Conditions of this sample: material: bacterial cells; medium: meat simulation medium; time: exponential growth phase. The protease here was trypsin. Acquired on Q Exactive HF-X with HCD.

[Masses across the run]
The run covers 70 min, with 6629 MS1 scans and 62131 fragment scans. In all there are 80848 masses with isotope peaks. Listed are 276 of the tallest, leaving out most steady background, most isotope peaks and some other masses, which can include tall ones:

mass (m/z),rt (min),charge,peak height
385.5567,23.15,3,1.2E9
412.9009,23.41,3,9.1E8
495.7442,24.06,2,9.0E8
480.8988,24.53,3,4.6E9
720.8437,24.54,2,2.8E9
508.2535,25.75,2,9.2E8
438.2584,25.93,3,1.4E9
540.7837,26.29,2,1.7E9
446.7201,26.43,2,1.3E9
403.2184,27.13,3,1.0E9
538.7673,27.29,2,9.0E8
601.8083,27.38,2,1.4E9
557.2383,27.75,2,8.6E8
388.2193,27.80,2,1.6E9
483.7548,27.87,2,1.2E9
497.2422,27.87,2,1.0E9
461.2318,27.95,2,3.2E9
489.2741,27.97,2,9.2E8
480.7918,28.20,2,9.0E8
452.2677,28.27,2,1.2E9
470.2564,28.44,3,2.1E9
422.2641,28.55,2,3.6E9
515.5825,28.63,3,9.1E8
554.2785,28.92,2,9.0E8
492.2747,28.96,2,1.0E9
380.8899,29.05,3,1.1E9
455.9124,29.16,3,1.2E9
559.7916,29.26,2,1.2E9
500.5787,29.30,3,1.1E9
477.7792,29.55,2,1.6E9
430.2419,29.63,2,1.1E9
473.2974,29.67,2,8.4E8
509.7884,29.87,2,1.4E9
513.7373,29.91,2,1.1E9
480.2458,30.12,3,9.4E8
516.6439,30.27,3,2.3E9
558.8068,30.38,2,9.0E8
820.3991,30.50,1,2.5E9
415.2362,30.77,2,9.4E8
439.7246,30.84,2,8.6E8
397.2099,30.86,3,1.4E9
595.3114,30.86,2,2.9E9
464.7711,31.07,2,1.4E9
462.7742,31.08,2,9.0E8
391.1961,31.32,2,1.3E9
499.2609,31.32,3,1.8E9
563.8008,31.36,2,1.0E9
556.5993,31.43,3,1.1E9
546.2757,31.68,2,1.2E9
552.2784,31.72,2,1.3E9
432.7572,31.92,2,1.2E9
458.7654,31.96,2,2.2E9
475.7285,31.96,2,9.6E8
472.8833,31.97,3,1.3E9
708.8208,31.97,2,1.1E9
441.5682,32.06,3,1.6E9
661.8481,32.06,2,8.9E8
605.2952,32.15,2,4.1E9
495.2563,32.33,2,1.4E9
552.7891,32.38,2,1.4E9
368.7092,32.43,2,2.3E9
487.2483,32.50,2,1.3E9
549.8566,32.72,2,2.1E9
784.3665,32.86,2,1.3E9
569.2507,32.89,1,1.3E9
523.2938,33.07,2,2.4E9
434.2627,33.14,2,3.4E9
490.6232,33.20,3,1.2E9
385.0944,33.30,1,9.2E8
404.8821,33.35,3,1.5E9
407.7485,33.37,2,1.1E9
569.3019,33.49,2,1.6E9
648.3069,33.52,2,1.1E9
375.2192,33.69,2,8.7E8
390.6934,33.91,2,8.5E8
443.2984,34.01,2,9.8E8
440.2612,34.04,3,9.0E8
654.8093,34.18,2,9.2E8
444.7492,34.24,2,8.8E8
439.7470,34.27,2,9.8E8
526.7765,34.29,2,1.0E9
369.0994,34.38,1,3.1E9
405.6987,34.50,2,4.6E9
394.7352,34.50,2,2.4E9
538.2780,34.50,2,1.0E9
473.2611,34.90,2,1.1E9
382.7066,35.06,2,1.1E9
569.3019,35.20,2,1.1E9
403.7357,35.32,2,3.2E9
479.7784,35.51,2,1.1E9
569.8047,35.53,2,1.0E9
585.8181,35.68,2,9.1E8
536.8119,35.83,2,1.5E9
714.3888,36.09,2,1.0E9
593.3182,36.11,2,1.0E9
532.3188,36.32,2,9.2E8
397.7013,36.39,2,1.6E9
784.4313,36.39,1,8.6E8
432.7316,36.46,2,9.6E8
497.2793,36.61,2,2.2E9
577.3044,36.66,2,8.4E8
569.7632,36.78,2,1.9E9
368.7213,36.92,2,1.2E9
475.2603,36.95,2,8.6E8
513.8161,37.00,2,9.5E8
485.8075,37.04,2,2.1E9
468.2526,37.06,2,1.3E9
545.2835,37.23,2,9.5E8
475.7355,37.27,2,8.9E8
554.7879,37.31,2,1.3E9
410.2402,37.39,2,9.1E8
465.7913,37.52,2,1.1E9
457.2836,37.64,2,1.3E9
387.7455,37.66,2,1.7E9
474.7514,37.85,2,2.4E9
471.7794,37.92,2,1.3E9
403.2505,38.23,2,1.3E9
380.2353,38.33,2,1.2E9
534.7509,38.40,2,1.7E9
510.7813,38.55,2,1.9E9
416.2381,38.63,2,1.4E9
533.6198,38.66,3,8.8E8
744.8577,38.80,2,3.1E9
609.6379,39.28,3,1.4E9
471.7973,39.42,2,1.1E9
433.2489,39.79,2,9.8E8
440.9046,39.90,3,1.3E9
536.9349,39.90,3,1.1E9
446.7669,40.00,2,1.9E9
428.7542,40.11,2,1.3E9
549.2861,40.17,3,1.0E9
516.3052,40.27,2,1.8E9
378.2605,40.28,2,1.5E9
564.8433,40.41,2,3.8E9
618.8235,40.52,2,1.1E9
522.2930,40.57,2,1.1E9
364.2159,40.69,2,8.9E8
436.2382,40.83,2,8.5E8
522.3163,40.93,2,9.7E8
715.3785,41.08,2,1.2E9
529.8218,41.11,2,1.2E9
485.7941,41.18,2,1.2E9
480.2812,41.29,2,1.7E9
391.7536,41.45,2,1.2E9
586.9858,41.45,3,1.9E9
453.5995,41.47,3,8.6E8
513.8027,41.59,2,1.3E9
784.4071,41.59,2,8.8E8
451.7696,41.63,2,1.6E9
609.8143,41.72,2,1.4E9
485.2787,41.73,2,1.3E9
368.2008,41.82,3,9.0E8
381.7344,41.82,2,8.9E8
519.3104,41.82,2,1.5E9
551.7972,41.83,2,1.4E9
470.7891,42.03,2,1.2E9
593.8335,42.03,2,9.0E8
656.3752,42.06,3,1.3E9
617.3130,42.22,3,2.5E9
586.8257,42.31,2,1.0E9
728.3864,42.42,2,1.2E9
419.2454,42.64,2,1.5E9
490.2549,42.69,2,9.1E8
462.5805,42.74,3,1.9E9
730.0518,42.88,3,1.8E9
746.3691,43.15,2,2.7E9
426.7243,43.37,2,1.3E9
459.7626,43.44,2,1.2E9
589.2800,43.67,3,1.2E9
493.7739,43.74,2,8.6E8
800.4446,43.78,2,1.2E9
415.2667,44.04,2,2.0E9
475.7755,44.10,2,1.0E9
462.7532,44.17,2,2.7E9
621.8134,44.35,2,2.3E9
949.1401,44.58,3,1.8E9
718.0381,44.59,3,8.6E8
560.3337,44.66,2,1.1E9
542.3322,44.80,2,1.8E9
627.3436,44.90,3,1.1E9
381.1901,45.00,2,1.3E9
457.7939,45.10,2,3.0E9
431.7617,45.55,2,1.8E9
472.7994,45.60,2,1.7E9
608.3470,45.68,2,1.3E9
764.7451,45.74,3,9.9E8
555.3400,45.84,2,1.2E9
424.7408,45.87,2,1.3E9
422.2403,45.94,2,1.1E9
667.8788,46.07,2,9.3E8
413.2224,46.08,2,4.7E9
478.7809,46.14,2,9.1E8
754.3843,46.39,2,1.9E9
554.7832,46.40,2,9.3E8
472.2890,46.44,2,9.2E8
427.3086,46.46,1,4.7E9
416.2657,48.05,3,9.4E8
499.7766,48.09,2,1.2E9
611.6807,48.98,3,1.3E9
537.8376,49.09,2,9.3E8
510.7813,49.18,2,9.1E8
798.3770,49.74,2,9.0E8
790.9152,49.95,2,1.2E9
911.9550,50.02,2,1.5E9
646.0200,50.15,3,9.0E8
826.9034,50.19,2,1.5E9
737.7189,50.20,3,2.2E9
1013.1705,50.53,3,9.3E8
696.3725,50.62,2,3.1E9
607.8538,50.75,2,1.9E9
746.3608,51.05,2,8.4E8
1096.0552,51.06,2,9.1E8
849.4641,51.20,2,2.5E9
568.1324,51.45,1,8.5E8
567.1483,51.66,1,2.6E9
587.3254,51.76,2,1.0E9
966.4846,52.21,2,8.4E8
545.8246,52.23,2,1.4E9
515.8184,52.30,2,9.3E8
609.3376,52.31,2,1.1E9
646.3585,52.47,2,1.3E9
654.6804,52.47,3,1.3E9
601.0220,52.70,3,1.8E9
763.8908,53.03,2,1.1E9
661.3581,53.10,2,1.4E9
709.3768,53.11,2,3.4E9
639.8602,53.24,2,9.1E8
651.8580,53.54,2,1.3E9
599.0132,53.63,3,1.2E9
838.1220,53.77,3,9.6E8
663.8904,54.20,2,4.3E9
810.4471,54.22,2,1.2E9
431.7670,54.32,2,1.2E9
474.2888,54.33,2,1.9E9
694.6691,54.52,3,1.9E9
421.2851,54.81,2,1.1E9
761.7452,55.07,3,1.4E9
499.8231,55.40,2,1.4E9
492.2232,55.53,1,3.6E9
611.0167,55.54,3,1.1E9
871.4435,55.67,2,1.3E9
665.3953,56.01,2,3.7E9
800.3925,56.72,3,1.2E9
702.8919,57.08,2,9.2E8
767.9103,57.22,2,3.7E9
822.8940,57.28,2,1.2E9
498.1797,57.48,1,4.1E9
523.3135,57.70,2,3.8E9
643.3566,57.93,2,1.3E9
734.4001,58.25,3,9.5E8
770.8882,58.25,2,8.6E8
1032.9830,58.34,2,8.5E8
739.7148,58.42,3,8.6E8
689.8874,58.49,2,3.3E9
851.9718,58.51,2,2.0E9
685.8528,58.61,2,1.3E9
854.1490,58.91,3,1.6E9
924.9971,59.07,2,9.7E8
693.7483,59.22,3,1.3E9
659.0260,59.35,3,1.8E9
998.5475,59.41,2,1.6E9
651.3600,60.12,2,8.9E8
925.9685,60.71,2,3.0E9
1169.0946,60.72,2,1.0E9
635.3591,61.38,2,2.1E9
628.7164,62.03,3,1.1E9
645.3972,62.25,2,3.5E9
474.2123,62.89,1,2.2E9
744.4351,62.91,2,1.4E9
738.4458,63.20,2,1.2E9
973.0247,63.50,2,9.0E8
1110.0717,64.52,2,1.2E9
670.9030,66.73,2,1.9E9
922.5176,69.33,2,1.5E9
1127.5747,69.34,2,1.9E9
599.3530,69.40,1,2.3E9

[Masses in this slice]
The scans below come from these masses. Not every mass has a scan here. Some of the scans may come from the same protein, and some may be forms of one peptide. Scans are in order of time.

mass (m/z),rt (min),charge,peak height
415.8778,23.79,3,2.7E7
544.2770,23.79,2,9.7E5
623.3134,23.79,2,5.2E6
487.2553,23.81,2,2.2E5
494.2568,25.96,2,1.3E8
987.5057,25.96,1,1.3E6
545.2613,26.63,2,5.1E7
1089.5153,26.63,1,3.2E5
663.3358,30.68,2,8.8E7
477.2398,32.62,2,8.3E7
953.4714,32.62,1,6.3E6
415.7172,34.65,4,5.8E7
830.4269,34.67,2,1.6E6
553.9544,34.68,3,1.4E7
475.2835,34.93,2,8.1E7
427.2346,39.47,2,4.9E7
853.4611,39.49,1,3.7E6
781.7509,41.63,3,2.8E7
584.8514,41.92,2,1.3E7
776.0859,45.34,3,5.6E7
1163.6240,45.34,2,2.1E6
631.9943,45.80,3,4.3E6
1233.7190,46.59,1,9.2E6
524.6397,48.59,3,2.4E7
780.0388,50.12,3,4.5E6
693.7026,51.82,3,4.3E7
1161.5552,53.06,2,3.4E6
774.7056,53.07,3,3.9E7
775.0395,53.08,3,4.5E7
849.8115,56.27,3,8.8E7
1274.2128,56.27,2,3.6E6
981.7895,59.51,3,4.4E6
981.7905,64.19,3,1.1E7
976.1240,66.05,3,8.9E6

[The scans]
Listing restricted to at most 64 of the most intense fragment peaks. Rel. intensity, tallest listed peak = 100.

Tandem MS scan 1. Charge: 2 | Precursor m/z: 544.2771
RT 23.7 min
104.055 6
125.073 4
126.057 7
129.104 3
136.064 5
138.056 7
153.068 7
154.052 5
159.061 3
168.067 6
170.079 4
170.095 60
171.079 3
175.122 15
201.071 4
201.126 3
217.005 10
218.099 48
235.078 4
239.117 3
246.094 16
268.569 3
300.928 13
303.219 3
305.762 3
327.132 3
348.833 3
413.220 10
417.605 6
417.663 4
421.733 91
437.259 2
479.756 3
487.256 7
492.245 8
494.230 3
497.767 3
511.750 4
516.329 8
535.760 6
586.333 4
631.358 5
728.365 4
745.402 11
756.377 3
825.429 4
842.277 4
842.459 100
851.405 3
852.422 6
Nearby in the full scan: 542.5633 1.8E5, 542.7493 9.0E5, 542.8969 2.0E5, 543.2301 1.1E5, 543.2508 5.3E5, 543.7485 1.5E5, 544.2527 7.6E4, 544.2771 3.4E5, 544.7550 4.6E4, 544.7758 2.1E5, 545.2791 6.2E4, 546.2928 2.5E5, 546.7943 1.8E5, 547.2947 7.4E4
Sequence: NMPNDNVKR
Estimated confidence: 99%
Next best: -
Assignments: 104.055 = immonium M | 175.122 = y(1) | 218.099 = a(2) | 246.094 = b(2) | 303.219 = y(2) | 327.132 = int. PND | 413.220 = y(7)-NH3²⁺ | 421.733 = y(7)²⁺ | 487.256 = y(8)²⁺ | 516.329 = y(4) | 535.760 = p-NH3²⁺ | 631.358 = y(5) | 745.402 = y(6) | 825.429 = y(7)-NH3 | 842.459 = y(7)

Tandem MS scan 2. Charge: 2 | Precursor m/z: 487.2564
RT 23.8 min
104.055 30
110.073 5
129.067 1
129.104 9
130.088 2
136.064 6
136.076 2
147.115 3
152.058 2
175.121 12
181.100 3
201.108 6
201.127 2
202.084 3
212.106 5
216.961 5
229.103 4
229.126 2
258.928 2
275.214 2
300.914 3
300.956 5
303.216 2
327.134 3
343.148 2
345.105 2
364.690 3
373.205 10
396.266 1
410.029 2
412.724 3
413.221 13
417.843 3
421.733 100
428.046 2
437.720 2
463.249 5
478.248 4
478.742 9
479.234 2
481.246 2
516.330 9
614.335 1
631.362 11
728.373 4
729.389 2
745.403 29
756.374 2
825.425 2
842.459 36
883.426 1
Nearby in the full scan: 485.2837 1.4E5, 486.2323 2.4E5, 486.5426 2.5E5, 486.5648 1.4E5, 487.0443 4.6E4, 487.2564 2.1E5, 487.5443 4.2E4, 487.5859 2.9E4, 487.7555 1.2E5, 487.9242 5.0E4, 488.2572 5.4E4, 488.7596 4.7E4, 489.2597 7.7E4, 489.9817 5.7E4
Relative to scan 1, the neutral mass is about 114.04 Da lighter. The two peak together, so the shorter may have broken off the longer in the ion source. The peaks in common include scan 1's y(1), y(2), y(4), y(5), y(6), y(7) and y(7)²⁺.
Sequence: MPNDNVKR
Estimated confidence: 99%
Next best: -
Assignments: 104.055 = immonium M | 175.121 = y(1) | 201.108 = a(2) | 212.106 = int. PN | 229.103 = b(2) | 303.216 = y(2) | 327.134 = int. PND | 343.148 = b(3) | 364.690 = y(6)-NH3²⁺ | 373.205 = y(6)²⁺ | 412.724 = y(7)-H2O²⁺ | 413.221 = y(7)-NH3²⁺ | 421.733 = y(7)²⁺ | 478.248 = p-H2O²⁺ | 478.742 = p-NH3²⁺ | 516.330 = y(4) | 614.335 = y(5)-NH3 | 631.362 = y(5) | 728.373 = y(6)-NH3 | 745.403 = y(6) | 825.425 = y(7)-NH3 | 842.459 = y(7)

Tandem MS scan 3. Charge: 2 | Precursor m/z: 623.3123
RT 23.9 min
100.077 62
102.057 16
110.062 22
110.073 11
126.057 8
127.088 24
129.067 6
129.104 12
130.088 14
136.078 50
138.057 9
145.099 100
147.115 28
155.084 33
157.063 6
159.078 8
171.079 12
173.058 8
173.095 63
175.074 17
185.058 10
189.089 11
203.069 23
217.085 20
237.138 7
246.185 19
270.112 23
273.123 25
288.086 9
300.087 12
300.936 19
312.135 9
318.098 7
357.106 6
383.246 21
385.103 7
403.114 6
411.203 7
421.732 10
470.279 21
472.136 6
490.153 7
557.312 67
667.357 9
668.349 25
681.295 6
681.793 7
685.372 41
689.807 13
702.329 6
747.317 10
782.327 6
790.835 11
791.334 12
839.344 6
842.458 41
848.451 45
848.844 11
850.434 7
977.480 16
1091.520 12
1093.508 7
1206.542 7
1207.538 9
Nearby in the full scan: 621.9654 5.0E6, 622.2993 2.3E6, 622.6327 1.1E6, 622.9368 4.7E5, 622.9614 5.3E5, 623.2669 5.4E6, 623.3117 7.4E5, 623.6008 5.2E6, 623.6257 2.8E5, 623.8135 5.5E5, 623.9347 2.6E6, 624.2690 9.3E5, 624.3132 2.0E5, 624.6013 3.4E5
Sequence: SANMPNDNVKR
Estimated confidence: 85%
Next best: -
Assignments: 159.078 = b(2) | 273.123 = b(3) | 421.732 = y(7)²⁺ | 842.458 = y(7)

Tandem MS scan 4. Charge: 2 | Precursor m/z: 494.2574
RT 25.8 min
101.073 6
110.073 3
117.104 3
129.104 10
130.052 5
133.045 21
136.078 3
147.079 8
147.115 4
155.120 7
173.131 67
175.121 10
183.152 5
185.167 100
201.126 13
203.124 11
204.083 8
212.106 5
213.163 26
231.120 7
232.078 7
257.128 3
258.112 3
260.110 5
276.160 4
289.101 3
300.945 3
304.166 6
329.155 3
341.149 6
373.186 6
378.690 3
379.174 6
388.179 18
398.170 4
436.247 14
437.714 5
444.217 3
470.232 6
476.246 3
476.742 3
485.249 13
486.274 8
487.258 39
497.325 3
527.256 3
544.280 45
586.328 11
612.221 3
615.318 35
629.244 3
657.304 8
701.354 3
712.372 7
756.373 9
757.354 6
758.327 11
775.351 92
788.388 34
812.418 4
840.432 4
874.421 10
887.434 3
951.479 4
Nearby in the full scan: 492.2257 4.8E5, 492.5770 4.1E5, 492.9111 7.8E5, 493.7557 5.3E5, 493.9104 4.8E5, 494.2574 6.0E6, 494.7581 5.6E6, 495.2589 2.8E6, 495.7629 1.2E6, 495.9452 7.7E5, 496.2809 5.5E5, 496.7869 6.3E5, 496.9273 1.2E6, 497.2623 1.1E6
Sequence: LVC[+57.0215]AGPNEK
Estimated confidence: 99%
Next best: -
Assignments: 129.104 = y(1)-H2O | 133.045 = immonium C(cam) | 147.115 = y(1) | 185.167 = a(2) | 204.083 = int. C[+57.0215]A-CO | 212.106 = int. PN | 213.163 = b(2) | 232.078 = int. C[+57.0215]A | 260.110 = int. VC[+57.0215] | 276.160 = y(2) | 289.101 = int. C[+57.0215]AG | 341.149 = int. PNE | 379.174 = y(7)-H2O²⁺ | 388.179 = y(7)²⁺ | 398.170 = int. GPNE | 437.714 = y(8)²⁺ | 470.232 = y(4)-NH3 | 485.249 = p-H2O²⁺ | 487.258 = y(4) | 527.256 = y(5)-NH3 | 544.280 = y(5) | 615.318 = y(6) | 758.327 = y(7)-NH3 | 775.351 = y(7) | 874.421 = y(8)

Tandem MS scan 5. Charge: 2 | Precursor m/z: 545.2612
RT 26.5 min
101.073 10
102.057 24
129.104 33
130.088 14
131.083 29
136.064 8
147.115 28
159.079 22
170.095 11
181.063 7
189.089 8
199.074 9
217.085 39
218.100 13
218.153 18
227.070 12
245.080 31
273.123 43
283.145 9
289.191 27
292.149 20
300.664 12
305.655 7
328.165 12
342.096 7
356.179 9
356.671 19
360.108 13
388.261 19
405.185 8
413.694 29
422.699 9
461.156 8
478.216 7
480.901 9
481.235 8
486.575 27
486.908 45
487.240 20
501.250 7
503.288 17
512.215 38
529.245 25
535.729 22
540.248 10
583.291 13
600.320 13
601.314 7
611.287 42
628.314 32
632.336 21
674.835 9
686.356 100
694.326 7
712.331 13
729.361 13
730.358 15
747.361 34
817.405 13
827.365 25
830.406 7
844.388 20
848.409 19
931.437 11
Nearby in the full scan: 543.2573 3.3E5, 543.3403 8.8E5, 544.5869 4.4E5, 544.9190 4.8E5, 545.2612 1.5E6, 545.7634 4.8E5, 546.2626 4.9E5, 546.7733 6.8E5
Relative to scan 3, the neutral mass is about 156.10 Da lighter. Shared peaks include scan 3's b(2) and b(3). Shifted by that mass: scan 3's y(7) to 686.356 (y(6) here).
Sequence: SANMPNDNVK
Estimated confidence: 90%
Next best: -
Assignments: 129.104 = y(1)-H2O | 130.088 = y(1)-NH3 | 131.083 = a(2) | 147.115 = y(1) | 159.079 = b(2) | 273.123 = b(3) | 540.248 = int. PNDNV | 686.356 = y(6) | 817.405 = y(7) | 931.437 = y(8)

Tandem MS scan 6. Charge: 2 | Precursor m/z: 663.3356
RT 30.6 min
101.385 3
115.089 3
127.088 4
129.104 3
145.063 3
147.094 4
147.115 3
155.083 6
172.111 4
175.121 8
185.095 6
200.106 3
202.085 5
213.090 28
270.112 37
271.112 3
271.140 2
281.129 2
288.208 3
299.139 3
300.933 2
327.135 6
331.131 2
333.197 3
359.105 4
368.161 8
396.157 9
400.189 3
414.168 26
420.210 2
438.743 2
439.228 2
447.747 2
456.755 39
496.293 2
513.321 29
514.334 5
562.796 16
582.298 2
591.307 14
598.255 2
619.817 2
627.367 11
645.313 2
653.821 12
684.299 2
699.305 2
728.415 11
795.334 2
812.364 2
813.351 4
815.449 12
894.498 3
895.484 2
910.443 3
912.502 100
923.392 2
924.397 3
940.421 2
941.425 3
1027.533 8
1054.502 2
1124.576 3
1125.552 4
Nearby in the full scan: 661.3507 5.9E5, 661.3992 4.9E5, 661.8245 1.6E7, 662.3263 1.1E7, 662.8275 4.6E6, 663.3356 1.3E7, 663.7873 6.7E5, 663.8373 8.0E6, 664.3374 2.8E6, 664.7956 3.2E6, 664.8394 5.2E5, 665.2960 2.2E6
Sequence: SGGPDPSTNPQLR
Estimated confidence: 99%
Next best: -
Assignments: 127.088 = int. GP-CO | 145.063 = b(2) | 155.083 = int. GP | 175.121 = y(1) | 185.095 = int. PS | 202.085 = b(3) | 213.090 = int. PD | 270.112 = int. GPD | 281.129 = b(4)-H2O | 288.208 = y(2) | 299.139 = b(4) | 327.135 = int. GGPD | 396.157 = b(5)-H2O | 400.189 = int. PSTN | 414.168 = b(5) | 447.747 = y(8)-H2O²⁺ | 456.755 = y(8)²⁺ | 496.293 = y(4)-NH3 | 513.321 = y(4) | 562.796 = y(10)²⁺ | 582.298 = y(11)-H2O²⁺ | 591.307 = y(11)²⁺ | 598.255 = b(7) | 619.817 = y(12)²⁺ | 627.367 = y(5) | 699.305 = b(8) | 728.415 = y(6) | 795.334 = b(9)-H2O | 813.351 = b(9) | 815.449 = y(7) | 894.498 = y(8)-H2O | 895.484 = y(8)-NH3 | 912.502 = y(8) | 1027.533 = y(9) | 1124.576 = y(10)

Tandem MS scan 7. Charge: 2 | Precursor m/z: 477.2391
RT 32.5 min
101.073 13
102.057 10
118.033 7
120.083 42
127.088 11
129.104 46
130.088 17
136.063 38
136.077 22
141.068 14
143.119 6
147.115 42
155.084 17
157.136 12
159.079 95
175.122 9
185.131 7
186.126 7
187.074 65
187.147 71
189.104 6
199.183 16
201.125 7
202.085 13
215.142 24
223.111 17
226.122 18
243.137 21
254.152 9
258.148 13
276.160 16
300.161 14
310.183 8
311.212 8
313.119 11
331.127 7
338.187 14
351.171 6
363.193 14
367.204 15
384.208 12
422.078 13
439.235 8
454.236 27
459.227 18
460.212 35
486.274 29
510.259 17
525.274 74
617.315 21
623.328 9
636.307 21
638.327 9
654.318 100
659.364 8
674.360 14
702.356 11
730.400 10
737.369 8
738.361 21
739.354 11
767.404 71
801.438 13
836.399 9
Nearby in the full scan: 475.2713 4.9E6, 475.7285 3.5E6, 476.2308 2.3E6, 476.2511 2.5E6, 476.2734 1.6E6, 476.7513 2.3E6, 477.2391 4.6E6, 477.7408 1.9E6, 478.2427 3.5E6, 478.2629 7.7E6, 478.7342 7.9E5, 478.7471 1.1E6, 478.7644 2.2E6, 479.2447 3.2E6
Sequence: DALEASGYK
Estimated confidence: 99%
Next best: -
Assignments: 102.057 = immonium E | 129.104 = y(1)-H2O | 130.088 = y(1)-NH3 | 136.077 = immonium Y | 147.115 = y(1) | 157.136 = int. AL-CO | 159.079 = a(2) | 185.131 = int. AL | 187.074 = b(2) | 215.142 = int. LE-CO | 243.137 = int. LE | 300.161 = b(3) | 310.183 = y(2) | 367.204 = y(3) | 384.208 = y(7)²⁺ | 454.236 = y(4) | 525.274 = y(5) | 636.307 = y(6)-H2O | 654.318 = y(6) | 767.404 = y(7)

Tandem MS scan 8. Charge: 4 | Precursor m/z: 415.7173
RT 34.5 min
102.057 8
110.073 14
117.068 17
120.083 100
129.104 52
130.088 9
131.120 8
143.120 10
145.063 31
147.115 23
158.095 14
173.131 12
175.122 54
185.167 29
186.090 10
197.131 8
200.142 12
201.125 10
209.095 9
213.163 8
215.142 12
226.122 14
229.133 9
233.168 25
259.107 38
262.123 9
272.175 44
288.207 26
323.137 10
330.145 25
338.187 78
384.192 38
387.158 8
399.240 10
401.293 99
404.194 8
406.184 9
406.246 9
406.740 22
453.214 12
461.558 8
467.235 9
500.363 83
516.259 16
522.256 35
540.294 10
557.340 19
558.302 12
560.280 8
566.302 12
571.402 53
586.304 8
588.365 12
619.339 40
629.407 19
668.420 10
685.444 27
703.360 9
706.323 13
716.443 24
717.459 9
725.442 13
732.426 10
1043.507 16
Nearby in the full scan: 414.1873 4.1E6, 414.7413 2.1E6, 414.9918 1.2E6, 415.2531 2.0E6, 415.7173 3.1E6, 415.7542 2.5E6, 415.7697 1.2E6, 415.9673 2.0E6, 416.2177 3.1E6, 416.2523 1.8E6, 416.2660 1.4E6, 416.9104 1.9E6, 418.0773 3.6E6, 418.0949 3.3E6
Sequence: LFNNKPNEHLDYR
Estimated confidence: 99%
Next best: -
Assignments: 102.057 = immonium E | 110.073 = immonium H | 120.083 = immonium F | 158.095 = y(1)-NH3 | 175.122 = y(1) | 233.168 = a(2) | 338.187 = y(2) | 453.214 = y(3) | 467.235 = y(11)³⁺ | 516.259 = y(12)³⁺ | 522.256 = y(8)²⁺ | 566.302 = y(4) | 586.304 = y(9)²⁺ | 703.360 = y(5) | 706.323 = int. PNEHLD | 1043.507 = y(8)

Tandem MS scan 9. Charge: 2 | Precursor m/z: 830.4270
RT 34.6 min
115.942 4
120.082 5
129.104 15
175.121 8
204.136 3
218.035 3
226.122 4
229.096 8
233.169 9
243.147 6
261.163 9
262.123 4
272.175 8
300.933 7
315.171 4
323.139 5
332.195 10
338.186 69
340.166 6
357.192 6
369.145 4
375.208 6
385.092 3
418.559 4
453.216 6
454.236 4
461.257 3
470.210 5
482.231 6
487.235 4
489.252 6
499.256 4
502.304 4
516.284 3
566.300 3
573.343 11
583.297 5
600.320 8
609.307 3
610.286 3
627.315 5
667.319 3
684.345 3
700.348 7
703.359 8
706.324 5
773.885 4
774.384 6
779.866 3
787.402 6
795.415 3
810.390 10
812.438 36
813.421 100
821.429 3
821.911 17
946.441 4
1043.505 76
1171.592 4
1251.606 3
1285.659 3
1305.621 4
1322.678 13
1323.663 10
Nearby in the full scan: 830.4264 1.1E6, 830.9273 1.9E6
Same neutral mass as scan 8, at another charge and at about the same time. Recurring here: scan 8's y(1), y(2), y(3), y(4), y(5) and y(8).
Sequence: LFNNKPNEHLDYR
Estimated confidence: 99%
Next best: -
Assignments: 120.082 = immonium F | 175.121 = y(1) | 229.096 = int. NN | 233.169 = a(2) | 243.147 = int. NK | 261.163 = b(2) | 262.123 = int. FN | 338.186 = y(2) | 357.192 = int. NNK | 375.208 = b(3) | 453.216 = y(3) | 461.257 = a(4) | 489.252 = b(4) | 566.300 = y(4) | 600.320 = b(5)-NH3 | 700.348 = y(11)²⁺ | 703.359 = y(5) | 706.324 = int. PNEHLD | 773.885 = y(12)²⁺ | 774.384 = y(12)²⁺ M+1 | 821.429 = p-H2O²⁺ | 821.911 = p-NH3²⁺ | 1043.505 = y(8) | 1171.592 = y(9) | 1322.678 = b(11)

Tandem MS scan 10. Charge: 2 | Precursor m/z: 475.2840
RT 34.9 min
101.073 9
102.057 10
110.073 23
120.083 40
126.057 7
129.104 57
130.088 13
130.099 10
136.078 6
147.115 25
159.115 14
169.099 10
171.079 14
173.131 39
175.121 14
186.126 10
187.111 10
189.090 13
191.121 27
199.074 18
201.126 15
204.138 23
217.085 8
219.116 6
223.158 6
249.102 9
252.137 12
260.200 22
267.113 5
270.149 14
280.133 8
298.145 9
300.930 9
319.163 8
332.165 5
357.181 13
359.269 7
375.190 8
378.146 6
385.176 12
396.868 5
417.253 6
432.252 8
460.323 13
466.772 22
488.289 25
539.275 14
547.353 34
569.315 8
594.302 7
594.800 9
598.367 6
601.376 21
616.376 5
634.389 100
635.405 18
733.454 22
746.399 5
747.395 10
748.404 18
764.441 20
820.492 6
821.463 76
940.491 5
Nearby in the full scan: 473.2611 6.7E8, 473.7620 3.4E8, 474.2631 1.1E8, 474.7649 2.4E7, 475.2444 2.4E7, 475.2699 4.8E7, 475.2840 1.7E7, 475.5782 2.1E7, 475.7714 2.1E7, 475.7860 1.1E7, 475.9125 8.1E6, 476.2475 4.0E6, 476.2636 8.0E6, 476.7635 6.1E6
Sequence: KGYLAIER
Estimated confidence: 99%
Next best: -
Assignments: 102.057 = immonium E | 136.078 = immonium Y | 169.099 = b(2)-NH3 | 175.121 = y(1) | 186.126 = b(2) | 332.165 = b(3)-NH3 | 417.253 = y(3) | 466.772 = p-NH3²⁺ | 488.289 = y(4) | 601.376 = y(5) | 764.441 = y(6) | 821.463 = y(7)
Apparently also in the isolation window: ESVSSTVLK/2 at m/z 475.27, with 147.115 = y(1) | 217.085 = b(2) | 260.200 = y(2) | 359.269 = y(3) | 547.353 = y(5) | 634.389 = y(6) | 733.454 = y(7) | 820.492 = y(8)

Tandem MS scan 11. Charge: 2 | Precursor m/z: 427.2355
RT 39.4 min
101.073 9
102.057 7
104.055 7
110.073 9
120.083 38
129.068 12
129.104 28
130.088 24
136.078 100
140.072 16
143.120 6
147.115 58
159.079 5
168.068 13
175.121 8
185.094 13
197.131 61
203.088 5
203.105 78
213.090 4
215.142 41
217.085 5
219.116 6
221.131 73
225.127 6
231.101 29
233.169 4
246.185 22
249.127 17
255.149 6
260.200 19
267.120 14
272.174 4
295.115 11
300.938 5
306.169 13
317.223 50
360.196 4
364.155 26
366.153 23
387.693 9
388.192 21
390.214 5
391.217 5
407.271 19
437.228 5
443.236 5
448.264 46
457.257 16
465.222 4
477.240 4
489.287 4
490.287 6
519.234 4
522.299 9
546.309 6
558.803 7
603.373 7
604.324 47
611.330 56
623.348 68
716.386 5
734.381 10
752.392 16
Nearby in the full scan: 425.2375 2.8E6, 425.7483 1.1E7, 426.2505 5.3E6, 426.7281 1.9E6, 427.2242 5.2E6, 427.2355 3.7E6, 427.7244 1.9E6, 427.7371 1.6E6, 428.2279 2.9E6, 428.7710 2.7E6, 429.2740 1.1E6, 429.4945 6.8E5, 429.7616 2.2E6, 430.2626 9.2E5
Sequence: EIYMAVK
Estimated confidence: 99%
Next best: -
Assignments: 102.057 = a(1) | 104.055 = immonium M | 129.104 = y(1)-H2O | 130.088 = y(1)-NH3 | 136.078 = immonium Y | 147.115 = y(1) | 215.142 = a(2) | 225.127 = b(2)-H2O | 246.185 = y(2) | 306.169 = y(5)²⁺ | 317.223 = y(3) | 366.153 = int. YMA | 388.192 = b(3)-H2O | 448.264 = y(4) | 465.222 = int. YMAV | 519.234 = b(4)-H2O | 611.330 = y(5)
Apparently also in the isolation window: TETDFLK/2 at m/z 427.22, with 231.101 = b(2) | 260.200 = y(2) | 407.271 = y(3) | 522.299 = y(4) | 623.348 = y(5) | 752.392 = y(6)

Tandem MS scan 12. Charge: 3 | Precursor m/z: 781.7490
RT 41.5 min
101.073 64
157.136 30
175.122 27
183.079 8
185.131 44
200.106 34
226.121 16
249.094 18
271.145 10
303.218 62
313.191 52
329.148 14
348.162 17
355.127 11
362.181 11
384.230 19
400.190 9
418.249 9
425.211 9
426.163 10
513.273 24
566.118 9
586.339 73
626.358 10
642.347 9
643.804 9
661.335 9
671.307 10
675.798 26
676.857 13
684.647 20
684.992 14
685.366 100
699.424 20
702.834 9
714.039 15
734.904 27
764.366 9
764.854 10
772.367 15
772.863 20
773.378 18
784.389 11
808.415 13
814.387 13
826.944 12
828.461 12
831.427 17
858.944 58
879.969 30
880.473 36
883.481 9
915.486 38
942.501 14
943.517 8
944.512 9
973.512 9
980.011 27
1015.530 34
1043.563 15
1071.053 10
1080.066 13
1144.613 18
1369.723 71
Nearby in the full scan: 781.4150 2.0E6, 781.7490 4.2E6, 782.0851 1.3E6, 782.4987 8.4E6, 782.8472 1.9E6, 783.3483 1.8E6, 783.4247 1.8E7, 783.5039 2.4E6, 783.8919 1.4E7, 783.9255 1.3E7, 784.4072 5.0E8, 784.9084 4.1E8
Sequence: LAQAEITM[+15.9949]VPQTTNELPADKR as its M+1 isotope
Estimated confidence: 99%
Next best: -
Assignments: 101.073 = immonium Q | 157.136 = a(2) | 175.122 = y(1) | 185.131 = b(2) | 200.106 = int. AQ | 226.121 = int. PQ | 249.094 = int. TM[+15.9949] | 271.145 = int. AQA | 303.218 = y(2) | 313.191 = b(3) | 329.148 = int. QAE | 348.162 = int. TM[+15.9949]V | 362.181 = int. ITM[+15.9949] | 384.230 = b(4) | 400.190 = int. AQAE | 418.249 = y(3) | 513.273 = b(5) | 586.339 = y(5) | 626.358 = b(6) | 671.307 = int. PQTTNE | 676.857 = y(12)-NH3²⁺ | 685.366 = y(12)²⁺ | 699.424 = y(6) | 734.904 = y(13)²⁺ | 808.415 = y(14)²⁺ | 826.944 = y(15)-CH4SO²⁺ | 828.461 = y(7) | 858.944 = y(15)²⁺ | 915.486 = y(16)²⁺ | 973.512 = b(9) | 980.011 = y(17)²⁺ | 1015.530 = y(18)²⁺ | 1043.563 = y(9) | 1071.053 = y(19)-NH3²⁺ | 1144.613 = y(10) | 1369.723 = y(12)

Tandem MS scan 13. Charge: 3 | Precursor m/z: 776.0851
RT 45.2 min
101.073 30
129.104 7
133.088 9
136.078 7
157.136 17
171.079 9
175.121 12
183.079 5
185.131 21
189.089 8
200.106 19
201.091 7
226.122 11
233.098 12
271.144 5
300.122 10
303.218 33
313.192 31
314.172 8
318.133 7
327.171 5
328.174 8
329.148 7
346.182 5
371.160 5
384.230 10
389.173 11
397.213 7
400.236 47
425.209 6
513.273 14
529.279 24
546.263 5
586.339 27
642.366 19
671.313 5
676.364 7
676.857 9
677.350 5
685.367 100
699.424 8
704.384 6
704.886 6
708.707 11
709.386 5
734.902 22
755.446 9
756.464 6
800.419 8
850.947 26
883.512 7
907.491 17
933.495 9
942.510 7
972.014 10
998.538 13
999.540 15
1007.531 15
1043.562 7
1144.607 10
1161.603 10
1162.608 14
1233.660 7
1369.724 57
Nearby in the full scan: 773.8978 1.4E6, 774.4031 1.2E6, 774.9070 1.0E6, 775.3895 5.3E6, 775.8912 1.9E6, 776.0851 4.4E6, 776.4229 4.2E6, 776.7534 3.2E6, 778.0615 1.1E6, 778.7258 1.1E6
Sequence: LAQAEITMVPQTTNELPADKR
Estimated confidence: 99%
Next best: -
Assignments: 101.073 = immonium Q | 157.136 = a(2) | 175.121 = y(1) | 183.079 = int. AE-H2O | 185.131 = b(2) | 200.106 = int. AQ | 201.091 = int. AE | 226.122 = int. PQ | 233.098 = int. TM | 271.144 = int. AQA | 303.218 = y(2) | 313.192 = b(3) | 327.171 = int. PQT | 328.174 = int. MVP | 329.148 = int. QAE | 346.182 = int. ITM | 384.230 = b(4) | 397.213 = int. LPAD | 400.236 = y(3)-H2O | 513.273 = b(5) | 586.339 = y(5) | 671.313 = int. PQTTNE | 676.364 = y(12)-H2O²⁺ | 676.857 = y(12)-NH3²⁺ | 685.367 = y(12)²⁺ | 699.424 = y(6) | 734.902 = y(13)²⁺ | 800.419 = y(14)²⁺ | 850.947 = y(15)²⁺ | 907.491 = y(16)²⁺ | 942.510 = y(8) | 972.014 = y(17)²⁺ | 1007.531 = y(18)²⁺ | 1043.562 = y(9) | 1144.607 = y(10) | 1369.724 = y(12)

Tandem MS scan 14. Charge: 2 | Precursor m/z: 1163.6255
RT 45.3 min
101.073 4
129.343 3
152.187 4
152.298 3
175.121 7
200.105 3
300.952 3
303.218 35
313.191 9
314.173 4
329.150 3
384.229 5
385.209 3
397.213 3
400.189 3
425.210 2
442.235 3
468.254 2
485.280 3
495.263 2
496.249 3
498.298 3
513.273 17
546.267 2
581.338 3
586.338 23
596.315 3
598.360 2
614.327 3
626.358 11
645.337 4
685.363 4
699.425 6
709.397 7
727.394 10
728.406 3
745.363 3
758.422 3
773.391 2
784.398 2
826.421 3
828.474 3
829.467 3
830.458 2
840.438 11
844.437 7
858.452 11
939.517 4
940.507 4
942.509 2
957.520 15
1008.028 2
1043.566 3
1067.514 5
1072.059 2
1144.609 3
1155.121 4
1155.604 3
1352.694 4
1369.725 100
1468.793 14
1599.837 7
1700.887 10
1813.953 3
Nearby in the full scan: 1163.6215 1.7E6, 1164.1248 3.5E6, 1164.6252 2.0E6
Same neutral mass as scan 13, in a different charge state and at about the same time. Shared peaks include that scan's y(2), y(5), y(6), y(8), y(9), y(10), y(12) and y(12)²⁺.
Sequence: LAQAEITMVPQTTNELPADKR
Estimated confidence: 99%
Next best: -
Assignments: 101.073 = immonium Q | 175.121 = y(1) | 200.105 = int. AQ | 303.218 = y(2) | 313.191 = b(3) | 314.173 = int. AEI | 329.150 = int. QAE | 384.229 = b(4) | 397.213 = int. LPAD | 400.189 = int. AQAE | 442.235 = int. QAEI | 485.280 = a(5) | 495.263 = b(5)-H2O | 496.249 = b(5)-NH3 | 513.273 = b(5) | 586.338 = y(5) | 598.360 = a(6) | 626.358 = b(6) | 685.363 = y(12)²⁺ | 699.425 = y(6) | 709.397 = b(7)-H2O | 828.474 = y(7) | 830.458 = a(8) | 840.438 = b(8)-H2O | 858.452 = b(8) | 939.517 = b(9)-H2O | 942.509 = y(8) | 957.520 = b(9) | 1043.566 = y(9) | 1144.609 = y(10) | 1352.694 = y(12)-NH3 | 1369.725 = y(12) | 1468.793 = y(13) | 1599.837 = y(14) | 1700.887 = y(15)

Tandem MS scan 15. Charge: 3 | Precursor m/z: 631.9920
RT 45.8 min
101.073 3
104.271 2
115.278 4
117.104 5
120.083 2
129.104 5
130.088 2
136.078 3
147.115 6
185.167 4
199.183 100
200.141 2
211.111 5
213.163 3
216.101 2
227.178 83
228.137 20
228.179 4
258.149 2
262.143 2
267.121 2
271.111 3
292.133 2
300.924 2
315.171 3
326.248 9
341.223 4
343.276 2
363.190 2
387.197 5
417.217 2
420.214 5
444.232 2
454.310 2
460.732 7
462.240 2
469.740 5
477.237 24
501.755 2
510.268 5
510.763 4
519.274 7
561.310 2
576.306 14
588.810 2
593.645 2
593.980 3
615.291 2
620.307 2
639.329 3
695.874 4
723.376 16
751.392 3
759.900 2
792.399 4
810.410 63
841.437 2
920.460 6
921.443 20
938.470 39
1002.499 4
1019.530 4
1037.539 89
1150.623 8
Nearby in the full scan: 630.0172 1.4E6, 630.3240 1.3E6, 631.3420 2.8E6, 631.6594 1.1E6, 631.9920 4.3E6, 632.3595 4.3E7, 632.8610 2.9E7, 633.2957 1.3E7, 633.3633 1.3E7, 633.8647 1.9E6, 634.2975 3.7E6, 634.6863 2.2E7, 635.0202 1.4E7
Sequence: none found

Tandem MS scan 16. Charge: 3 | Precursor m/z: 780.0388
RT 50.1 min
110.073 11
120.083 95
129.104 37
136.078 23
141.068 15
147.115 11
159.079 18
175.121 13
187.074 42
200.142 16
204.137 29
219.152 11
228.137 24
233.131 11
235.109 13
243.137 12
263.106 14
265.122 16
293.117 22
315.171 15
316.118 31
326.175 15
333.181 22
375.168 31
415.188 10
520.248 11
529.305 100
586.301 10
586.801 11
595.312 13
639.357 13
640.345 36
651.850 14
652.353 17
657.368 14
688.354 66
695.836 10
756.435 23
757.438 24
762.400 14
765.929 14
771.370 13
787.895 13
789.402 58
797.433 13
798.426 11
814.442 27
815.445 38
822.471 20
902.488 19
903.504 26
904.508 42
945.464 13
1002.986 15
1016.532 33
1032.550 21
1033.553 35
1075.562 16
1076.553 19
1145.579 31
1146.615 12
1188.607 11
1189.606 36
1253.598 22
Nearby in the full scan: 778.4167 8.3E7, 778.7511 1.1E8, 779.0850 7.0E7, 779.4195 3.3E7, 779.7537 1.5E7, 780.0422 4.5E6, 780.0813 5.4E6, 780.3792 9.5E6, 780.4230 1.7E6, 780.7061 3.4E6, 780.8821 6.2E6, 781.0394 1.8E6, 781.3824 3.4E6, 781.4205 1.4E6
Sequence: ADFDDTVAIHPTGAEEFVTM[+15.9949]R
Estimated confidence: 90%
Next best: -
Assignments: 110.073 = immonium H | 120.083 = immonium F | 159.079 = a(2) | 175.121 = y(1) | 187.074 = b(2) | 326.175 = y(5)-H2O²⁺ | 695.836 = y(12)²⁺ | 787.895 = y(14)²⁺ | 945.464 = y(17)²⁺ | 1002.986 = y(18)²⁺ | 1189.606 = y(11)-CH4SO | 1253.598 = y(11)

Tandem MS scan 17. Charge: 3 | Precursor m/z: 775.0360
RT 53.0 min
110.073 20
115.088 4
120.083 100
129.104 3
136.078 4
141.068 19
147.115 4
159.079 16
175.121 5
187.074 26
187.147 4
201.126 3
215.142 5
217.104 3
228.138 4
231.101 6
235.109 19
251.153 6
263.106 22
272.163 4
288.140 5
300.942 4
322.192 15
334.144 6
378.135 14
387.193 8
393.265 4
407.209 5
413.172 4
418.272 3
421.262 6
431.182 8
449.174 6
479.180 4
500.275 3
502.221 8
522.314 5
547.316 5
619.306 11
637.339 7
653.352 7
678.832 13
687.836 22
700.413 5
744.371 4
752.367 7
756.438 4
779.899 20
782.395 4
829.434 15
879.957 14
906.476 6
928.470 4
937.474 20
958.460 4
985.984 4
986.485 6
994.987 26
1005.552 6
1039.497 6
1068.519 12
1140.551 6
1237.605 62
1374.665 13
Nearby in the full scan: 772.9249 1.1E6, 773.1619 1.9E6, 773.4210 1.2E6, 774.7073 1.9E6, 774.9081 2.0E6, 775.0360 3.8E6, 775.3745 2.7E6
Sequence: ADFDDTVAIHPTGAEEFVTMR as its M+1 isotope
Estimated confidence: 99%
Next best: -
Assignments: 110.073 = immonium H | 120.083 = immonium F | 159.079 = a(2) | 175.121 = y(1) | 187.074 = b(2) | 201.126 = int. TV | 235.109 = int. DF-CO | 251.153 = int. IH | 263.106 = int. DF | 272.163 = int. TVA | 322.192 = int. AIH | 334.144 = b(3) | 378.135 = int. DFD | 387.193 = int. DTVA | 407.209 = y(3) | 421.262 = int. VAIH | 431.182 = int. DDTV | 449.174 = b(4) | 479.180 = int. FDDT | 619.306 = y(11)²⁺ | 653.352 = y(5) | 678.832 = y(12)-H2O²⁺ | 687.836 = y(12)²⁺ | 779.899 = y(14)²⁺ | 782.395 = y(6) | 829.434 = y(15)²⁺ | 879.957 = y(16)²⁺ | 928.470 = y(17)-H2O²⁺ | 937.474 = y(17)²⁺ | 958.460 = b(18)²⁺ | 985.984 = y(18)-H2O²⁺ | 986.485 = y(18)-H2O²⁺ M+1 | 994.987 = y(18)²⁺ | 1039.497 = y(9) | 1068.519 = y(19)²⁺ | 1140.551 = y(10) | 1237.605 = y(11) | 1374.665 = y(12)

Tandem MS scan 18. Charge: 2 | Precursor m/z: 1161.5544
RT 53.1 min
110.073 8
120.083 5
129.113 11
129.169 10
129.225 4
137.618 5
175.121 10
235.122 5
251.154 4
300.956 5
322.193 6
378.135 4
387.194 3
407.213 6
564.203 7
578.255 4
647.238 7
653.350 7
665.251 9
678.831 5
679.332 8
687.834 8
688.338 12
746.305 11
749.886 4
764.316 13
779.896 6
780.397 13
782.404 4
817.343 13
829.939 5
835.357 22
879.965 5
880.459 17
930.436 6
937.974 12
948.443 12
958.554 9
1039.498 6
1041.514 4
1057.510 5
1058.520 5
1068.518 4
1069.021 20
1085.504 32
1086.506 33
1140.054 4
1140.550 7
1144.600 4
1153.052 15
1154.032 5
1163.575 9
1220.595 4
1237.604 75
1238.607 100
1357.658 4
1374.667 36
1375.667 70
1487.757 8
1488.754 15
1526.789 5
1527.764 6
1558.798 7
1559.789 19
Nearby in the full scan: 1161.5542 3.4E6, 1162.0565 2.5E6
Relative to scan 16, the neutral mass is about 16.00 Da lighter. Shared peaks include scan 16's y(1). Moved by the same mass, divided by the ion's charge: that scan's y(11) to 1237.604, y(12)²⁺ to 687.834, y(14)²⁺ to 779.896.
Sequence: ADFDDTVAIHPTGAEEFVTMR
Estimated confidence: 99%
Next best: -
Assignments: 110.073 = immonium H | 120.083 = immonium F | 175.121 = y(1) | 235.122 = int. HP | 251.154 = int. IH | 322.193 = int. AIH | 378.135 = int. DFD | 387.194 = int. DTVA | 407.213 = y(3) | 564.203 = b(5) | 647.238 = b(6)-H2O | 653.350 = y(5) | 665.251 = b(6) | 678.831 = y(12)-H2O²⁺ | 679.332 = y(12)-NH3²⁺ | 687.834 = y(12)²⁺ | 688.338 = y(12)²⁺ M+1 | 746.305 = b(7)-H2O | 764.316 = b(7) | 779.896 = y(14)²⁺ | 782.404 = y(6) | 817.343 = b(8)-H2O | 835.357 = b(8) | 879.965 = y(16)²⁺ | 930.436 = b(9)-H2O | 948.443 = b(9) | 1039.498 = y(9) | 1057.510 = a(10) | 1058.520 = a(10) M+1 | 1068.518 = y(19)²⁺ | 1085.504 = b(10) | 1086.506 = b(10) M+1 | 1140.550 = y(10) | 1153.052 = p-NH3²⁺ | 1220.595 = y(11)-NH3 | 1237.604 = y(11) | 1238.607 = y(11) M+1 | 1374.667 = y(12) | 1487.757 = y(13) | 1558.798 = y(14)

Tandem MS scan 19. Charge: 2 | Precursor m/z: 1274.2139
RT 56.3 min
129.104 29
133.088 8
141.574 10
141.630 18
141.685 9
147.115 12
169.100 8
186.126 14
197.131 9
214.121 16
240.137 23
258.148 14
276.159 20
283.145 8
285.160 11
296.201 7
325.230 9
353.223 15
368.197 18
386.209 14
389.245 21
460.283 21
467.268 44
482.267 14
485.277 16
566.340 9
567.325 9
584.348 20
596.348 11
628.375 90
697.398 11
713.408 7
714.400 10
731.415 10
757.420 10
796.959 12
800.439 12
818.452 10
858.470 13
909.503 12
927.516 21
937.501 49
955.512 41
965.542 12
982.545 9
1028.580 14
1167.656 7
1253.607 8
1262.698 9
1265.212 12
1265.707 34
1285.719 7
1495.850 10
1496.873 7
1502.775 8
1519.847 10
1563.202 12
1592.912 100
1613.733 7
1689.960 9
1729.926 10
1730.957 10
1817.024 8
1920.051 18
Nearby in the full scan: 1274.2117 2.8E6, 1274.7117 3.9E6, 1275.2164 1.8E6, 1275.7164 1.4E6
Sequence: NVATVVFSHPPIGTVGLTEPAAIEK
Estimated confidence: 99%
Next best: -
Assignments: 129.104 = y(1)-H2O | 147.115 = y(1) | 169.100 = int. PA | 186.126 = a(2) | 214.121 = b(2) | 240.137 = int. PAA | 258.148 = y(2)-H2O | 276.159 = y(2) | 285.160 = b(3) | 353.223 = int. PAAI | 368.197 = b(4)-H2O | 386.209 = b(4) | 389.245 = y(3) | 460.283 = y(4) | 467.268 = b(5)-H2O | 482.267 = int. PAAIE | 485.277 = b(5) | 566.340 = b(6)-H2O | 567.325 = b(6)-NH3 | 584.348 = b(6) | 628.375 = y(6) | 713.408 = b(7)-H2O | 731.415 = b(7) | 757.420 = y(7) | 796.959 = y(16)²⁺ | 800.439 = b(8)-H2O | 818.452 = b(8) | 858.470 = y(8) | 927.516 = a(9) | 937.501 = b(9)-H2O | 955.512 = b(9) | 982.545 = y(19)²⁺ | 1028.580 = y(10) | 1167.656 = y(23)²⁺ | 1262.698 = b(12) | 1265.212 = p-H2O²⁺ | 1265.707 = p-NH3²⁺ | 1285.719 = y(13) | 1495.850 = y(15) | 1519.847 = b(15) | 1592.912 = y(16) | 1689.960 = b(17) | 1920.051 = b(19)

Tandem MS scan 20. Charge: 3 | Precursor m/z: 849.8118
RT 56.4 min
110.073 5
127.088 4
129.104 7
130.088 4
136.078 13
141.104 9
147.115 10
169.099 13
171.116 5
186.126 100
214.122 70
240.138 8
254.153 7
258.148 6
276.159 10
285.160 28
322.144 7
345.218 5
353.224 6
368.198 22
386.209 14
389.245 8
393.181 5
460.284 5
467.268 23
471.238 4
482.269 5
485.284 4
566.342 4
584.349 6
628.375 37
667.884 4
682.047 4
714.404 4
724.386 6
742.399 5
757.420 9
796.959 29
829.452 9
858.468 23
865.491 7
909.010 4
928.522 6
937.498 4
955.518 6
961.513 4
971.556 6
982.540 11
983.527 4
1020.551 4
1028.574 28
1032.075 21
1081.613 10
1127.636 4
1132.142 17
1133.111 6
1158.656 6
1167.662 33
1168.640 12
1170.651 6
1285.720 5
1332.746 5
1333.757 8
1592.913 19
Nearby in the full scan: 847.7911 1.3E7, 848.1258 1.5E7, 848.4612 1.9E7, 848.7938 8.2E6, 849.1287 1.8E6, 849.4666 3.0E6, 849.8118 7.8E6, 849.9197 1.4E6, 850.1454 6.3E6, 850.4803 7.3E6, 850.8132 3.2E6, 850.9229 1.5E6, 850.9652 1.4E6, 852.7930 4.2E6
Same neutral mass as scan 19, in a different charge state and at about the same time. The peaks in common include scan 19's y(7), y(8), y(10), y(13), y(16), y(16)²⁺, y(19)²⁺ and y(23)²⁺.
Sequence: NVATVVFSHPPIGTVGLTEPAAIEK
Estimated confidence: 99%
Next best: -
Assignments: 110.073 = immonium H | 129.104 = y(1)-H2O | 130.088 = y(1)-NH3 | 141.104 = int. PA-CO | 147.115 = y(1) | 169.099 = int. PA | 171.116 = int. VA | 186.126 = a(2) | 214.122 = b(2) | 240.138 = int. PAA | 258.148 = y(2)-H2O | 276.159 = y(2) | 285.160 = b(3) | 353.224 = int. PAAI | 368.198 = b(4)-H2O | 386.209 = b(4) | 389.245 = y(3) | 460.284 = y(4) | 467.268 = b(5)-H2O | 482.269 = int. PAAIE | 485.284 = b(5) | 566.342 = b(6)-H2O | 584.349 = b(6) | 628.375 = y(6) | 757.420 = y(7) | 796.959 = y(16)²⁺ | 858.468 = y(8) | 865.491 = y(17)²⁺ | 909.010 = y(18)²⁺ | 937.498 = b(9)-H2O | 955.518 = b(9) | 971.556 = y(9) | 982.540 = y(19)²⁺ | 1028.574 = y(10) | 1032.075 = y(20)²⁺ | 1081.613 = y(21)²⁺ | 1132.142 = y(22)²⁺ | 1158.656 = y(23)-H2O²⁺ | 1167.662 = y(23)²⁺ | 1285.720 = y(13) | 1592.913 = y(16)

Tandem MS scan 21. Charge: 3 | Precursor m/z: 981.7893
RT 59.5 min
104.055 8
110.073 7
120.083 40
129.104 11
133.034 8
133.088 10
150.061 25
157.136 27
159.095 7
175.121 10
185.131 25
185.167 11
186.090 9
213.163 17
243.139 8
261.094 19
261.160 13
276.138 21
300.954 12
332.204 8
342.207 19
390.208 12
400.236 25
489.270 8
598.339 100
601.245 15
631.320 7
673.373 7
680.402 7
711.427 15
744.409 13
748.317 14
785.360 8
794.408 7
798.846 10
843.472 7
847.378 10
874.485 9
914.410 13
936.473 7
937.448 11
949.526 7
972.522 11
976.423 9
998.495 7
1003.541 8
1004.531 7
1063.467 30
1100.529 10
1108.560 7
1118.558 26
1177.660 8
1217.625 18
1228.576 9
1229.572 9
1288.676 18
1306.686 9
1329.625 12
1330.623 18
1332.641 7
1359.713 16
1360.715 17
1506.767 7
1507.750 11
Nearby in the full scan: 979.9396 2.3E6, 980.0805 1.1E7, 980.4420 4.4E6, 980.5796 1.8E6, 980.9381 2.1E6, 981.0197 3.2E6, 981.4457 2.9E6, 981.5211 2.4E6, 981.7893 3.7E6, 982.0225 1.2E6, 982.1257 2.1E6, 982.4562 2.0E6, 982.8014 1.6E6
Sequence: ALFQTM[+15.9949]LDKLEEDDDVSEVFHNAEM as its M+1 isotope
Estimated confidence: 90%
Next best: -
Assignments: 104.055 = immonium M | 110.073 = immonium H | 120.083 = immonium F | 150.061 = y(1) | 157.136 = a(2) | 185.131 = b(2) | 261.094 = y(2)-H2O | 332.204 = b(3) | 601.245 = y(5) | 748.317 = y(6) | 847.378 = y(7) | 936.473 = b(8) | 976.423 = y(8) | 1063.467 = y(9) | 1177.660 = b(10) | 1288.676 = b(11)-H2O | 1306.686 = b(11) | 1332.641 = b(23)²⁺

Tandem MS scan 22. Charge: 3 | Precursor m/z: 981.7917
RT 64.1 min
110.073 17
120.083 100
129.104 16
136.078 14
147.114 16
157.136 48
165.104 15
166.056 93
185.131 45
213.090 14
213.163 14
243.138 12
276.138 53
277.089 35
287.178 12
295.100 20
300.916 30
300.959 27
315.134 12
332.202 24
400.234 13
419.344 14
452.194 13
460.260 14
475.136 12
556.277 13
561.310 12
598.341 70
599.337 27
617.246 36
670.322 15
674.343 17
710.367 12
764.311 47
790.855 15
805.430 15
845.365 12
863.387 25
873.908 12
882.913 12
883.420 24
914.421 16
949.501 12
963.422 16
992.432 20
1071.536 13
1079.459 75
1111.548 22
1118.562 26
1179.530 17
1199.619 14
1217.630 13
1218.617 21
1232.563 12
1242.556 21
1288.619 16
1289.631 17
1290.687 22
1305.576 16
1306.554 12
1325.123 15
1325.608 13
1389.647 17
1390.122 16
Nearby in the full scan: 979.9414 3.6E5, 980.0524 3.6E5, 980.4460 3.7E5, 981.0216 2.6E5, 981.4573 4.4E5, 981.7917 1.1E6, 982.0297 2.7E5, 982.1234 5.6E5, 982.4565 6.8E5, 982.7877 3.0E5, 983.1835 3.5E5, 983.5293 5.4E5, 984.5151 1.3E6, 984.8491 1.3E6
Sequence: ALFQTMLDKLEEDDDVSEVFHNAEM[+15.9949] as its M+1 isotope
Estimated confidence: 99%
Next best: -
Assignments: 110.073 = immonium H | 120.083 = immonium F | 157.136 = a(2) | 166.056 = y(1) | 185.131 = b(2) | 243.138 = int. LE | 276.138 = int. FQ | 277.089 = y(2)-H2O | 295.100 = y(2) | 315.134 = int. NAE | 332.202 = b(3) | 452.194 = int. HNAE | 460.260 = b(4) | 475.136 = int. EDDD | 561.310 = b(5) | 617.246 = y(5) | 674.343 = b(6)-H2O | 710.367 = b(12)²⁺ | 764.311 = y(6) | 805.430 = b(7) | 845.365 = y(7)-H2O | 863.387 = y(7) | 873.908 = b(15)-H2O²⁺ | 882.913 = b(15)²⁺ | 883.420 = b(15)²⁺ M+1 | 992.432 = y(8) | 1079.459 = y(9) | 1290.687 = b(11)

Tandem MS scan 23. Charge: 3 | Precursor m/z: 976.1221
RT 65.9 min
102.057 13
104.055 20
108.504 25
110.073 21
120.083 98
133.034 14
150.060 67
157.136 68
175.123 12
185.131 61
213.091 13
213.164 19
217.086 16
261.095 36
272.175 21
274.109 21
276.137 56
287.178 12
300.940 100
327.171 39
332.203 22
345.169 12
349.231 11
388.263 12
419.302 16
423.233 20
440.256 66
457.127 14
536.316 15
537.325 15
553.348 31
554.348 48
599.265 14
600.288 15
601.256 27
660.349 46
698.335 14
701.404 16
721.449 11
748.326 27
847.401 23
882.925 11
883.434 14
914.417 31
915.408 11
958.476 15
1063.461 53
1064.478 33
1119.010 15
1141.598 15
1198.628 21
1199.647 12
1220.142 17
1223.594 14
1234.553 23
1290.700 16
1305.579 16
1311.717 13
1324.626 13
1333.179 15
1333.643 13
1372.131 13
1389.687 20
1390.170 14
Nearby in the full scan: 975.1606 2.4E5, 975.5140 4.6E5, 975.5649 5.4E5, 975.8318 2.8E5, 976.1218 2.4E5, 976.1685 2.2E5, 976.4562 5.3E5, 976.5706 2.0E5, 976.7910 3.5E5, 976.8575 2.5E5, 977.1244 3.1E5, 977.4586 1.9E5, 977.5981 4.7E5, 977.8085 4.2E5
Sequence: ALFQTMLDKLEEDDDVSEVFHNAEM
Estimated confidence: 90%
Next best: -
Assignments: 102.057 = immonium E | 104.055 = immonium M | 110.073 = immonium H | 120.083 = immonium F | 150.060 = y(1) | 157.136 = a(2) | 185.131 = b(2) | 261.095 = y(2)-H2O | 332.203 = b(3) | 601.256 = y(5) | 748.326 = y(6) | 847.401 = y(7) | 882.925 = b(15)²⁺ | 883.434 = b(15)²⁺ M+1 | 1063.461 = y(9) | 1223.594 = b(21)-NH3²⁺ | 1290.700 = b(11) | 1324.626 = b(23)²⁺

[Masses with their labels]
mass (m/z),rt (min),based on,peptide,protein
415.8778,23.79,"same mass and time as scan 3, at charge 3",SANMPNDNVKR,Probable transcriptional regulatory protein RAK27_06730 (A0AAW9K1Z0)
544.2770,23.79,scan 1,NMPNDNVKR,Probable transcriptional regulatory protein RAK27_06730 (A0AAW9K1Z0)
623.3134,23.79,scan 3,SANMPNDNVKR,Probable transcriptional regulatory protein RAK27_06730 (A0AAW9K1Z0)
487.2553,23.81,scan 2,MPNDNVKR,Probable transcriptional regulatory protein RAK27_06730 (A0AAW9K1Z0)
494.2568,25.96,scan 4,LVC[+57.0215]AGPNEK,gorA
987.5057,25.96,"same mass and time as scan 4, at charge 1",LVC[+57.0215]AGPNEK,gorA
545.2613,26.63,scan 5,SANMPNDNVK,Probable transcriptional regulatory protein RAK27_06730 (A0AAW9K1Z0)
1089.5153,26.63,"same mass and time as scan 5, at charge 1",SANMPNDNVK,Probable transcriptional regulatory protein RAK27_06730 (A0AAW9K1Z0)
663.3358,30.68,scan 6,SGGPDPSTNPQLR,Probable transcriptional regulatory protein RAK27_06730 (A0AAW9K1Z0)
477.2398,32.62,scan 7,DALEASGYK,Probable transcriptional regulatory protein RAK27_06730 (A0AAW9K1Z0)
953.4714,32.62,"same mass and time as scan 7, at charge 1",DALEASGYK,Probable transcriptional regulatory protein RAK27_06730 (A0AAW9K1Z0)
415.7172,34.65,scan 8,LFNNKPNEHLDYR,gorA
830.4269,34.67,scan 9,LFNNKPNEHLDYR,gorA
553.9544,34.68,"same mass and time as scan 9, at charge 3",LFNNKPNEHLDYR,gorA
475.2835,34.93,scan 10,KGYLAIER,Probable transcriptional regulatory protein RAK27_06730 (A0AAW9K1Z0)
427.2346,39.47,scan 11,EIYMAVK,Probable transcriptional regulatory protein RAK27_06730 (A0AAW9K1Z0)
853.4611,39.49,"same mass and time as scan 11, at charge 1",EIYMAVK,Probable transcriptional regulatory protein RAK27_06730 (A0AAW9K1Z0)
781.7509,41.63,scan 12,LAQAEITM[+15.9949]VPQTTNELPADKR as its M+1 isotope,Probable transcriptional regulatory protein RAK27_06730 (A0AAW9K1Z0)
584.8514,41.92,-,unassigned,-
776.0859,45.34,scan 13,LAQAEITMVPQTTNELPADKR,Probable transcriptional regulatory protein RAK27_06730 (A0AAW9K1Z0)
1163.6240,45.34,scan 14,LAQAEITMVPQTTNELPADKR,Probable transcriptional regulatory protein RAK27_06730 (A0AAW9K1Z0)
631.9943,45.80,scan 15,unassigned,-
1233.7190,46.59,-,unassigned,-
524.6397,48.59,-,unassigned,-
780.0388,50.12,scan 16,ADFDDTVAIHPTGAEEFVTM[+15.9949]R,gorA
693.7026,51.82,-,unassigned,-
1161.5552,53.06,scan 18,ADFDDTVAIHPTGAEEFVTMR,gorA
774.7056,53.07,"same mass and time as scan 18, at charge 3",ADFDDTVAIHPTGAEEFVTMR,gorA
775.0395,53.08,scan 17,ADFDDTVAIHPTGAEEFVTMR as its M+1 isotope,gorA
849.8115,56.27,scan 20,NVATVVFSHPPIGTVGLTEPAAIEK,gorA
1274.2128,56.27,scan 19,NVATVVFSHPPIGTVGLTEPAAIEK,gorA
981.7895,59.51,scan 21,ALFQTM[+15.9949]LDKLEEDDDVSEVFHNAEM as its M+1 isotope,Probable transcriptional regulatory protein RAK27_06730 (A0AAW9K1Z0)
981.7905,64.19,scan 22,ALFQTMLDKLEEDDDVSEVFHNAEM[+15.9949] as its M+1 isotope,Probable transcriptional regulatory protein RAK27_06730 (A0AAW9K1Z0)
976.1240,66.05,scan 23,ALFQTMLDKLEEDDDVSEVFHNAEM,Probable transcriptional regulatory protein RAK27_06730 (A0AAW9K1Z0)

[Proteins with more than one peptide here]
- Scans 1, 2, 3, 5, 6, 7, 10, 11, 12, 13, 14, 21, 22 and 23: 10 peptides of Probable transcriptional regulatory protein RAK27_06730 (RAK27_06730, A0AAW9K1Z0). These scans cover residues 31-50, 58-68, 137-144 and 187-241 of its 241 residues.
- Scans 4, 8, 9, 16, 17, 18, 19 and 20: 4 peptides of Glutathione reductase (gorA, A0AAW9JQB9). These scans cover residues 325-362, 393-401 and 430-450 of its 450 residues.